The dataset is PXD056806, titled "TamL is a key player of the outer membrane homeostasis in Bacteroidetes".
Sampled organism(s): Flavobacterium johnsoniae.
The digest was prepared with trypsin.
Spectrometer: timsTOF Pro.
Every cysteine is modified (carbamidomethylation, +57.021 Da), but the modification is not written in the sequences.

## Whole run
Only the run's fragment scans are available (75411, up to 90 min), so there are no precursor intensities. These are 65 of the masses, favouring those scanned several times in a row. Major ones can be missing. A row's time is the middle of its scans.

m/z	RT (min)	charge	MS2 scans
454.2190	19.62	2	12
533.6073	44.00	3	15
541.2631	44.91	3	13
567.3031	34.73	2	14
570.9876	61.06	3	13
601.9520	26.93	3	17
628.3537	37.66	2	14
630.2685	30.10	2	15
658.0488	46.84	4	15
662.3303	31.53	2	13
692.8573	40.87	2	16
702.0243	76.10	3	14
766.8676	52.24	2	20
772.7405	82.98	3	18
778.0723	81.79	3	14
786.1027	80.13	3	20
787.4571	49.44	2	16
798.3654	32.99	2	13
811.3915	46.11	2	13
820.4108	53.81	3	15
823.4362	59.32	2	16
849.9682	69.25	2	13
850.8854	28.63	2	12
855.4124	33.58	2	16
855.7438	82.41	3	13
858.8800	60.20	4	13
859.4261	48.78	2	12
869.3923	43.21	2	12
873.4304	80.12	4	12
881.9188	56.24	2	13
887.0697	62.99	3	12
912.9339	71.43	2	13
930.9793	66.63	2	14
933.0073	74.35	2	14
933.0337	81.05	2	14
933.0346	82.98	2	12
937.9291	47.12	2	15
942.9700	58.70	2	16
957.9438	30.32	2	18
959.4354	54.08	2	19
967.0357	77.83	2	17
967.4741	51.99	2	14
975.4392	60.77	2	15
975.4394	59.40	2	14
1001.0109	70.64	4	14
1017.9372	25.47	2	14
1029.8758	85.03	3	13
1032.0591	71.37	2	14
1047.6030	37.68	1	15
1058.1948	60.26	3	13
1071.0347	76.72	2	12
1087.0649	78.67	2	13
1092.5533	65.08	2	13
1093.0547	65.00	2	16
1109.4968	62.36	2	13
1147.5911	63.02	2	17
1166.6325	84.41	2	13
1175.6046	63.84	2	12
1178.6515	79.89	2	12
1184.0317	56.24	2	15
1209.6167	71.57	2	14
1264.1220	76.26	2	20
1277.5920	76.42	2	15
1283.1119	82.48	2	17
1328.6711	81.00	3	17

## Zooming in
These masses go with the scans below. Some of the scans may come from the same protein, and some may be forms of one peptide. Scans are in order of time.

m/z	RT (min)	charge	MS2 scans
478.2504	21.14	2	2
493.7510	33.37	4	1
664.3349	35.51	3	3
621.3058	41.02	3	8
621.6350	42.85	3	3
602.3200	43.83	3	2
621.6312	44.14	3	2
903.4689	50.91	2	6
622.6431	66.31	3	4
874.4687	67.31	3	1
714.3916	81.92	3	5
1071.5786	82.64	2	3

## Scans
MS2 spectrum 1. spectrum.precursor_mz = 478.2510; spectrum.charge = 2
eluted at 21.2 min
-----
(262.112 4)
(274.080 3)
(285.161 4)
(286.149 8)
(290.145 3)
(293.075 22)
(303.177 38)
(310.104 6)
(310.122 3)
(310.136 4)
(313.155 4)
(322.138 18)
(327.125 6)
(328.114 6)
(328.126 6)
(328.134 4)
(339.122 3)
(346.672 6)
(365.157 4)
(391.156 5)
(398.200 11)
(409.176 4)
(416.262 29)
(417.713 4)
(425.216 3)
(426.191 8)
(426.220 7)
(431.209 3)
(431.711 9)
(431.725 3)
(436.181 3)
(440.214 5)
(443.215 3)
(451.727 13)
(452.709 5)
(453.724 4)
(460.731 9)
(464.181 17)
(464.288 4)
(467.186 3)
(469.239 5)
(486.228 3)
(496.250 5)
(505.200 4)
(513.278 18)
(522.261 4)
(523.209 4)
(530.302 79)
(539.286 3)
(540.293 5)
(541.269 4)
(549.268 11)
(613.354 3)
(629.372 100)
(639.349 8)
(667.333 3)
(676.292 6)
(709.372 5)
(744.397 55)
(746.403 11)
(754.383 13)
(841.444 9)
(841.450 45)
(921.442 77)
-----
Peak annotations:
y6 629.372
y5 530.302
y7 744.397
y8 841.450
y3 303.177
y4 416.262
y5-NH3 513.278
a4 398.200
y3-NH3 286.149
b4 426.191
b3 327.125
b3-NH3 310.104
p-H2O++ 469.239
b5-NH3 523.209
b4-NH3 409.176
Putative peptide: NPDVNLGAR
Certainty: very high
Close rivals: nothing close

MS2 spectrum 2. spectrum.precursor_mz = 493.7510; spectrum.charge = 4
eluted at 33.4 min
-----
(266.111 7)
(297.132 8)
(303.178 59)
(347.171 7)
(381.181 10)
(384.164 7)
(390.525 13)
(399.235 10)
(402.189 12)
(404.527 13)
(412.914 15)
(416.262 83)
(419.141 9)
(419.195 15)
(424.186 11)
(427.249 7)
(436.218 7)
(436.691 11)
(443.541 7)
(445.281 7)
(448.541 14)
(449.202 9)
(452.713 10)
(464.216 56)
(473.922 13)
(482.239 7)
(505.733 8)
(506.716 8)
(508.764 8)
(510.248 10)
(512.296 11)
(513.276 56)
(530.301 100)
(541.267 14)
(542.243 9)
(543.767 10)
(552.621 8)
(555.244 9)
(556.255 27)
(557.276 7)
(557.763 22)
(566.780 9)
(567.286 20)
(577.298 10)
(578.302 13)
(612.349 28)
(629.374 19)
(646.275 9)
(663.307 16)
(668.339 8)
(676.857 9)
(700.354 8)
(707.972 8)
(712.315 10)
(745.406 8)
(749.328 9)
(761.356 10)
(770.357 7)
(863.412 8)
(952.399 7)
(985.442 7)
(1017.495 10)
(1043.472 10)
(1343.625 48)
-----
Peak annotations:
y5 530.301
y4 416.262
y3 303.178
b4 464.216
y5-NH3 513.276
b12 1343.625
y6-NH3 612.349
b10-NH3++ 557.763
y6 629.374
b12-H2O++ 663.307
b12+++ 448.541
b8-NH3++ 436.691
y4-NH3 399.235
b5 577.298
b9 1017.495
int. GDYL 449.202
b15+++ 557.276
a4 436.218
b14-NH3++ 770.357
Putative peptide: KGDYLDT[-18.0106]NKNPDVNLGAR
Certainty: very low
Close rivals: KGDYLD[-18.0106]TNKNPDVNLGAR (very low); KGDYLDTNKNPD[-18.0106]VNLGAR (very low)
The doubt is over which residue is modified.

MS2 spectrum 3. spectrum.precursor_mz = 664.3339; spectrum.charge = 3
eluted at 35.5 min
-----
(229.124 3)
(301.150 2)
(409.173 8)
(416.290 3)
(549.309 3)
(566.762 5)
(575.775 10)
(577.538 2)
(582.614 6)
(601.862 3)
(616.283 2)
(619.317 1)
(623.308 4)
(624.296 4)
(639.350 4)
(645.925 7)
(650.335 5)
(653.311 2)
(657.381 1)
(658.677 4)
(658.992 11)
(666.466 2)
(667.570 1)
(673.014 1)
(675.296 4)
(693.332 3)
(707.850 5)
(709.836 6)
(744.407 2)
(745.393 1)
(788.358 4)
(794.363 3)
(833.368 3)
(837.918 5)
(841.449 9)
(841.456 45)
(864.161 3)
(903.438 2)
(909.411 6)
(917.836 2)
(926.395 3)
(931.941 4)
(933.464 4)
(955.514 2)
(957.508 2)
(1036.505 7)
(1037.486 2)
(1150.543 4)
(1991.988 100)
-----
Peak annotations:
y8 841.456
b10++ 575.775
b9 1036.505
y12++ 650.335
y13++ 707.850
b10-H2O++ 566.762
b11++ 624.296
y17++ 931.941
b6-NH3 675.296
b10 1150.543
b14++ 788.358
y16++ 903.438
b3 301.150
y7 744.407
y9 955.514
Putative peptide: KGDYLDTN[+0.9840]KNPDVNLGAR
Certainty: moderate
Close rivals: KGDYLDTNKN[+0.9840]PDVNLGAR (very low)
The doubt is over which residue is modified.

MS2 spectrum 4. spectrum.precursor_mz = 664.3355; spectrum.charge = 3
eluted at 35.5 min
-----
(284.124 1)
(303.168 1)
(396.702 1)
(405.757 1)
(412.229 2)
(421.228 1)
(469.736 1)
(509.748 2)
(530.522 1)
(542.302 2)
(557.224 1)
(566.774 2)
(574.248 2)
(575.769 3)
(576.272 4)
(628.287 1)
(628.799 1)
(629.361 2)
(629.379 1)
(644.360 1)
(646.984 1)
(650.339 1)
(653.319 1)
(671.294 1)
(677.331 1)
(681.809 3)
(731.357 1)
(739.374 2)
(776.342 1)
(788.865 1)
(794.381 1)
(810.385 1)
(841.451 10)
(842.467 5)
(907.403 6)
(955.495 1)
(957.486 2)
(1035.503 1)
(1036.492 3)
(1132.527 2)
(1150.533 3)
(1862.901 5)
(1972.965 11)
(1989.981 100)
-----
Peak annotations:
y8 841.451
y17 1862.901
b12++ 681.809
b9 1036.492
b10 1150.533
b10++ 575.769
b10-H2O 1132.527
b9-H2O++ 509.748
y10++ 542.302
y8-H2O++ 412.229
b10-H2O++ 566.774
y12++ 650.339
y8++ 421.228
y9 955.495
y9-NH3++ 469.736
y6 629.379
b7-NH3 776.342
b3-NH3 284.124
b13++ 731.357
Putative peptide: KGDYLDTN[+0.9840]KNPDVNLGAR
Certainty: moderate
Close rivals: nothing close

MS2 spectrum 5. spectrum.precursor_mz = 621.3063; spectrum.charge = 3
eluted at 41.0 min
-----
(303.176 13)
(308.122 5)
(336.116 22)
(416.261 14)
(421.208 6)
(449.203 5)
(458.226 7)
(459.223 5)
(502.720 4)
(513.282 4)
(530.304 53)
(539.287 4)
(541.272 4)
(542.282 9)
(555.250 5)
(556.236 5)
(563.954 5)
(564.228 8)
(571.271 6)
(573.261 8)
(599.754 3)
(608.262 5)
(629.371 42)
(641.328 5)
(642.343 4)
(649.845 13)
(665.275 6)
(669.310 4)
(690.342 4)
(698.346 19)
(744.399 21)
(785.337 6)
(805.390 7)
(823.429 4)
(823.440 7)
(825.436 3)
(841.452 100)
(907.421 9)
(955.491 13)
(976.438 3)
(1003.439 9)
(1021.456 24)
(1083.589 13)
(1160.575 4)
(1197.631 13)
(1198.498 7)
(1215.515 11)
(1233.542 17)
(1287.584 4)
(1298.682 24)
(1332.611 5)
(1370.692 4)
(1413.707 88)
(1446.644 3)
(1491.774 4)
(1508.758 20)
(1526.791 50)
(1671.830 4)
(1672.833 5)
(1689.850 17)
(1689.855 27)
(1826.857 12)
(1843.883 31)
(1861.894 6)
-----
Against scan 1, this peptide measures about 906.41 Da heavier. The peaks in common include scan 1's y3, y4, y5, y6, y7 and y8. Moved by the same mass: scan 1's b3 to 1233.542 (b11 here), b4 to 1332.611 (b12 here).
Peak annotations:
y8 841.452
y13 1413.707
y5 530.304
y14 1526.791
y6 629.371
y15 1689.855
b9 1021.456
y12 1298.682
b3 336.116
y7 744.399
y13-H2O++ 698.346
b11 1233.542
y4 416.261
y12++ 649.845
y9 955.491
y3 303.176
y11 1197.631
y10 1083.589
b11-H2O 1215.515
b8 907.421
b9-H2O 1003.439
b5 564.228
y8-H2O 823.440
p 1861.894
a4 421.208
b6 665.275
y12-NH3++ 641.328
y15+++ 563.954
b12 1332.611
y15-NH3 1672.833
b11-H2O++ 608.262
a3 308.122
b4 449.203
b9-NH3++ 502.720
y15-H2O 1671.830
y5-NH3 513.282
b13 1446.644
Putative peptide: GDYLDTNKNPDVNLGAR
Certainty: very high
Close rivals: nothing close

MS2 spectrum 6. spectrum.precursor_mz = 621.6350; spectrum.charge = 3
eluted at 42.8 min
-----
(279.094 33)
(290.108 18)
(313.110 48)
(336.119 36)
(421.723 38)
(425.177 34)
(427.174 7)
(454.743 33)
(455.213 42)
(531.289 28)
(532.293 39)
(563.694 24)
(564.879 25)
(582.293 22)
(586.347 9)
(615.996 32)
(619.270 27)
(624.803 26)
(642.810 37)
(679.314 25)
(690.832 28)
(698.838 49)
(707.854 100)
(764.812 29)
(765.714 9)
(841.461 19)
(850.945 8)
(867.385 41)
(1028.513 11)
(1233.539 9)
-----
Against scan 5, this peptide measures about 0.99 Da heavier. Shared peaks include scan 5's b3 and b11. Shifted by that mass: that scan's y5 to 531.289.
Peak annotations:
y13++ 707.854
y13-H2O++ 698.838
y8++ 421.723
b3 336.119
y5 531.289
b11 1233.539
Putative peptide: GDYLDTNKNPDVN[+0.9840]LGAR
Certainty: moderate
Close rivals: nothing close

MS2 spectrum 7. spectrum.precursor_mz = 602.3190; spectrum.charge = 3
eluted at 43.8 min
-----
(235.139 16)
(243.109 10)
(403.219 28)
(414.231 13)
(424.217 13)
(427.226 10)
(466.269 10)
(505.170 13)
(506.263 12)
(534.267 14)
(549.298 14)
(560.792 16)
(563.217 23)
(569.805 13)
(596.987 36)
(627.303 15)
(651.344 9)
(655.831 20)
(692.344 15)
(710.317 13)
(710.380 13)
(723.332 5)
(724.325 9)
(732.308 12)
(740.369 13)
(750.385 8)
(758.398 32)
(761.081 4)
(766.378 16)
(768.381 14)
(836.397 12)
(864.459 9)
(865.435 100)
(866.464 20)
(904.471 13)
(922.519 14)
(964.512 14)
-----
Peak annotations:
y8 865.435
y15-H2O++ 758.398
y7 766.378
y9 964.512
y8-H2O++ 424.217
int. ANG 243.109
y4 466.269
y6 651.344
Putative peptide: IGTPVGSQTVVDANGYVK
Certainty: high
Close rivals: nothing close

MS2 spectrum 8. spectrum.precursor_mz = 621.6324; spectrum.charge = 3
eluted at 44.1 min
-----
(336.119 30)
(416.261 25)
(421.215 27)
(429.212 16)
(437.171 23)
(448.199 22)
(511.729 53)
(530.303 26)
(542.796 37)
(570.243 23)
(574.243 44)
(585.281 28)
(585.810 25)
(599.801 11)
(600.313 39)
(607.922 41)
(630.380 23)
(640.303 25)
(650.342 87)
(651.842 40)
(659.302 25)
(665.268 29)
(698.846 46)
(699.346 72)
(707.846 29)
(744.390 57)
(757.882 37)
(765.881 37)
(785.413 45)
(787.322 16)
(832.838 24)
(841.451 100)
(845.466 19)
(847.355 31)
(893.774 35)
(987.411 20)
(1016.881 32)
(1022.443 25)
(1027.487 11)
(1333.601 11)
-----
Relative to scan 5, the neutral mass is about 0.98 Da heavier. The peaks in common include scan 5's b3, b6, y4, y5, y7 and y8. Moved by the same mass, divided by the ion's charge: that scan's b9 to 1022.443, b12 to 1333.601, y12++ to 650.342.
Peak annotations:
y8 841.451
y12++ 650.342
y13-NH3++ 699.346
y7 744.390
b9++ 511.729
y13-H2O++ 698.846
y10++ 542.796
b3 336.119
b6 665.268
y13++ 707.846
y5 530.303
y4 416.261
b9 1022.443
b12 1333.601
y11++ 599.801
Putative peptide: GDYLDTNKN[+0.9840]PDVNLGAR
Certainty: moderate
Close rivals: GDYLDTN[+0.9840]KNPDVNLGAR (very low)
The doubt is over which residue is modified.

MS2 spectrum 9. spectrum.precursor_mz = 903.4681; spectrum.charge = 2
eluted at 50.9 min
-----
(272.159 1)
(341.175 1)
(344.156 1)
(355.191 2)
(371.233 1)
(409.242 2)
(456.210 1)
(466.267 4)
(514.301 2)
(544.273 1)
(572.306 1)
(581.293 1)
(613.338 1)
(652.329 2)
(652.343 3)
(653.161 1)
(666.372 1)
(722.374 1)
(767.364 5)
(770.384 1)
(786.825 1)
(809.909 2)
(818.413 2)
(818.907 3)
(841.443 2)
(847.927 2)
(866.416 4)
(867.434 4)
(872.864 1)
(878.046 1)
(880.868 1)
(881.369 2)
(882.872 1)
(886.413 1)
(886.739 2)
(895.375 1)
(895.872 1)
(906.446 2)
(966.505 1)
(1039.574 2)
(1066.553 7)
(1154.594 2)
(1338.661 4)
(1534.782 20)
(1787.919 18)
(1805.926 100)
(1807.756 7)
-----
Compared with scan 7, the neutral mass is about 0.99 Da heavier. The peaks in common include that scan's y4. Moved by the same mass: scan 7's y6 to 652.329, y7 to 767.364, y8 to 866.416.
Peak annotations:
p 1805.926
y15 1534.782
y10 1066.553
y7 767.364
y4 466.267
y8 866.416
y13 1338.661
y16++ iso1 818.907
y6 652.329
y16-NH3++ 809.909
b12 1154.594
y3 409.242
b11 1039.574
y16++ 818.413
b9 841.443
b8-H2O 722.374
b3 272.159
y5 581.293
Putative peptide: IGTPVGSQTVVDAN[+0.9840]GYVK
Certainty: very high
Close rivals: nothing close

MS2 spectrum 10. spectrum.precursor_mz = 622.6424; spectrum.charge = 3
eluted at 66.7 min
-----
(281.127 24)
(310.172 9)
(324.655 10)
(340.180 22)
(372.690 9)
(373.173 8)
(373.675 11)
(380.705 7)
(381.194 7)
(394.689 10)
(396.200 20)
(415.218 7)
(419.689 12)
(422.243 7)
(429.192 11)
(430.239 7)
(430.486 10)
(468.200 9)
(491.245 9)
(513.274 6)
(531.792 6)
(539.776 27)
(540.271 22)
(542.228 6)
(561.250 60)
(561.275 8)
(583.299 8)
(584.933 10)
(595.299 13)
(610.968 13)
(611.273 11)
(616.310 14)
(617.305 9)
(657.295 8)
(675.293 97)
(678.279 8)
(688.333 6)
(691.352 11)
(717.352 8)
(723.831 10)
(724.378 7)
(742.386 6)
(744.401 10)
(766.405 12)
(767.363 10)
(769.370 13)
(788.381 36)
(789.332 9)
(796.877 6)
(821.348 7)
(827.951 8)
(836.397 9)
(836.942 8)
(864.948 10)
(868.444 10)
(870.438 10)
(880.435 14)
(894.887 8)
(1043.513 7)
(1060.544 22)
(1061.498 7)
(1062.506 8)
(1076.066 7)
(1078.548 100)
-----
Peak annotations:
y9 1078.548
b5 675.293
b4 561.250
b6 788.381
y9++ 539.776
b4++ 281.127
y9-H2O 1060.544
b3-H2O 396.200
y7 880.435
y6 766.405
b6++ 394.689
y2 310.172
y8++ 491.245
y9-NH3 iso1 1062.506
b6-CH4SO 724.378
y9-NH3 1061.498
Putative peptide: HYLM[+15.9949]NIPTNDIDLYK
Certainty: very high
Close rivals: nothing close

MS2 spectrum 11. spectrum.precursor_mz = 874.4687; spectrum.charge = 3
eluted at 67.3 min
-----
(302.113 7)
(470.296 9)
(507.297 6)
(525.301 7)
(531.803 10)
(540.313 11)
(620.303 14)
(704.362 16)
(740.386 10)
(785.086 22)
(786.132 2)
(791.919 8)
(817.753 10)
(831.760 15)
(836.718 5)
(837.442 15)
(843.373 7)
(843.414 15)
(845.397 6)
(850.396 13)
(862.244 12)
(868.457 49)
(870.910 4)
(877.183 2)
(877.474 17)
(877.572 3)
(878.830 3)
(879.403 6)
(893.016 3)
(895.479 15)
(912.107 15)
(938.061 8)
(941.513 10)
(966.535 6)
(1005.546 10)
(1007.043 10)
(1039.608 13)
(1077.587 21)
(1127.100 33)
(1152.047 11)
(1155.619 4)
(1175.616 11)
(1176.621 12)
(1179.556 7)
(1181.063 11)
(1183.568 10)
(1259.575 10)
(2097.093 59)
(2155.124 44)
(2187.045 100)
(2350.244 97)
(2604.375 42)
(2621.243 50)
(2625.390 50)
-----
Peak annotations:
y22 2350.244
y19 2097.093
p-H2O+++ 868.457
y21++ 1127.100
y6-H2O 704.362
y22++ 1175.616
b8 740.386
y17++ 941.513
y18++ 1005.546
y14++ 791.919
b6 525.301
b6-H2O 507.297
Putative peptide: IGTPVGSQTVVDANGYVKIYPVSTR
Certainty: high
Close rivals: nothing close

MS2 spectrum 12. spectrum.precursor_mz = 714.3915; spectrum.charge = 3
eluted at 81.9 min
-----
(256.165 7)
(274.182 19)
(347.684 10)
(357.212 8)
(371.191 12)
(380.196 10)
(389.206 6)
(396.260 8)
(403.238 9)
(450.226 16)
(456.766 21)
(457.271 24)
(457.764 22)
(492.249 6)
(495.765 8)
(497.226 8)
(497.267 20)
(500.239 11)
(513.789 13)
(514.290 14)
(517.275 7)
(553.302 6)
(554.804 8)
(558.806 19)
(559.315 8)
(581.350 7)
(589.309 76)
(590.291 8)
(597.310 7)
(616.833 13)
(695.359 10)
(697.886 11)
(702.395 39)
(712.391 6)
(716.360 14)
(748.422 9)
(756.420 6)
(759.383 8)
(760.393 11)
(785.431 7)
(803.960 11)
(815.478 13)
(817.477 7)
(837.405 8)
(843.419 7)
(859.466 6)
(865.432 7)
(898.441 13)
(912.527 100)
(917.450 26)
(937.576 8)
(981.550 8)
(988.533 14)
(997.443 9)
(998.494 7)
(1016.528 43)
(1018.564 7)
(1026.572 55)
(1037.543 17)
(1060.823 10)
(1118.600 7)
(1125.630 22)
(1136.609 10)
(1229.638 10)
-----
Peak annotations:
y7 912.527
y4 589.309
y8 1026.572
b10 1016.528
y5 702.395
b9 917.450
y7++ iso1 457.271
y9 1125.630
y7++ 456.766
y2 274.182
a10 988.533
y8++ iso1 514.290
y6 815.478
y8++ 513.789
b4-H2O 371.191
b5-H2O 500.239
y14-NH3++ 803.960
b12 1229.638
y3 403.238
y13++ 748.422
y9-NH3++ 554.804
int. TGVV 357.212
b7 759.383
int. GVV 256.165
b8-NH3 843.419
b4 389.206
Putative peptide: TSSLEQLTGVVNPLIWEVR
Certainty: very high
Close rivals: nothing close

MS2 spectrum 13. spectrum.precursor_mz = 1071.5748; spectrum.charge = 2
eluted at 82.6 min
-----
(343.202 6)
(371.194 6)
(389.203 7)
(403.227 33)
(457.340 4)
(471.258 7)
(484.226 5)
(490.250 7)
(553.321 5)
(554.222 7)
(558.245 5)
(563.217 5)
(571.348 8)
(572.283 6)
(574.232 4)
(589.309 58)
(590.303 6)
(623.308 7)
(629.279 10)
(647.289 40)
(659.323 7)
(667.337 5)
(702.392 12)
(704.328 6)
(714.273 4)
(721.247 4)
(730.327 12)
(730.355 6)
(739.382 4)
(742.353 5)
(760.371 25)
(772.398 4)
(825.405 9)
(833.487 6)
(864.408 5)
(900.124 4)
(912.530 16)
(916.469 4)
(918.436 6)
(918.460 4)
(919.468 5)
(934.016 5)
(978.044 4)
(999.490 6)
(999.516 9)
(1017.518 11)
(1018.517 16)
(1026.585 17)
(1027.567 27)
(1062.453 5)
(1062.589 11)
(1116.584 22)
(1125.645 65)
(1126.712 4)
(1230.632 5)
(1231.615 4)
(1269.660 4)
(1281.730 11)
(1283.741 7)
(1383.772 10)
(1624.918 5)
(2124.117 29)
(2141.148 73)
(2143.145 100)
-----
Compared with scan 12, this peptide measures about 0.98 Da heavier. The peaks in common include that scan's b4, y3, y4, y5, y7, y8 and y9. Shifted by that mass: that scan's b7 to 760.371, b9 to 918.436, b10 to 1017.518, b12 to 1230.632.
Peak annotations:
y9 1125.645
y4 589.309
b6 647.289
y3 403.227
b7 760.371
b11 1116.584
y8 1026.585
y7 912.530
y5 702.392
b10 1017.518
y11 1281.730
p-H2O++ 1062.589
b6-H2O 629.279
b4 389.203
y4-NH3 572.283
b4-H2O 371.194
b9 918.436
b10-H2O 999.490
b7-H2O 742.353
b12 1230.632
y14 1624.918
y16++ 934.016
Putative peptide: TSSLEQ[+0.9840]LTGVVNPLIWEVR
Certainty: very high
Close rivals: nothing close

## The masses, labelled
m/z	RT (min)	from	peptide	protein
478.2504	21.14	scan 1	NPDVNLGAR	RagB/SusD domain protein (A5FAF6)
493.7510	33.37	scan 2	KGDYLDT[-18.0106]NKNPDVNLGAR (only a guess)	RagB/SusD domain protein (A5FAF6), if the peptide is right
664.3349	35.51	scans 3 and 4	KGDYLDTN[+0.9840]KNPDVNLGAR (uncertain)	RagB/SusD domain protein (A5FAF6), if the peptide is right
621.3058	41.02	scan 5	GDYLDTNKNPDVNLGAR	RagB/SusD domain protein (A5FAF6)
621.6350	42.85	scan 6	GDYLDTNKNPDVN[+0.9840]LGAR (uncertain)	RagB/SusD domain protein (A5FAF6), if the peptide is right
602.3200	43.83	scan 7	IGTPVGSQTVVDANGYVK	RagB/SusD domain protein (A5FAF6)
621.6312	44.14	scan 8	GDYLDTNKN[+0.9840]PDVNLGAR (site uncertain)	RagB/SusD domain protein (A5FAF6)
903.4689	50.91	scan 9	IGTPVGSQTVVDAN[+0.9840]GYVK	RagB/SusD domain protein (A5FAF6)
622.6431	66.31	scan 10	HYLM[+15.9949]NIPTNDIDLYK	RagB/SusD domain protein (A5FAF6)
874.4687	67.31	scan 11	IGTPVGSQTVVDANGYVKIYPVSTR	RagB/SusD domain protein (A5FAF6)
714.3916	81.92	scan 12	TSSLEQLTGVVNPLIWEVR	RagB/SusD domain protein (A5FAF6)
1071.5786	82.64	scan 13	TSSLEQ[+0.9840]LTGVVNPLIWEVR	RagB/SusD domain protein (A5FAF6)

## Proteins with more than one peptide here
- Scans 1, 3, 5, 7, 8, 9, 10, 11, 12 and 13: 7 peptides of RagB/SusD domain protein (Fjoh_4815, A5FAF6). These scans cover residues 462-480, 503-545 and 551-565 of its 577 residues. Scans 2, 4 and 6 may belong here too.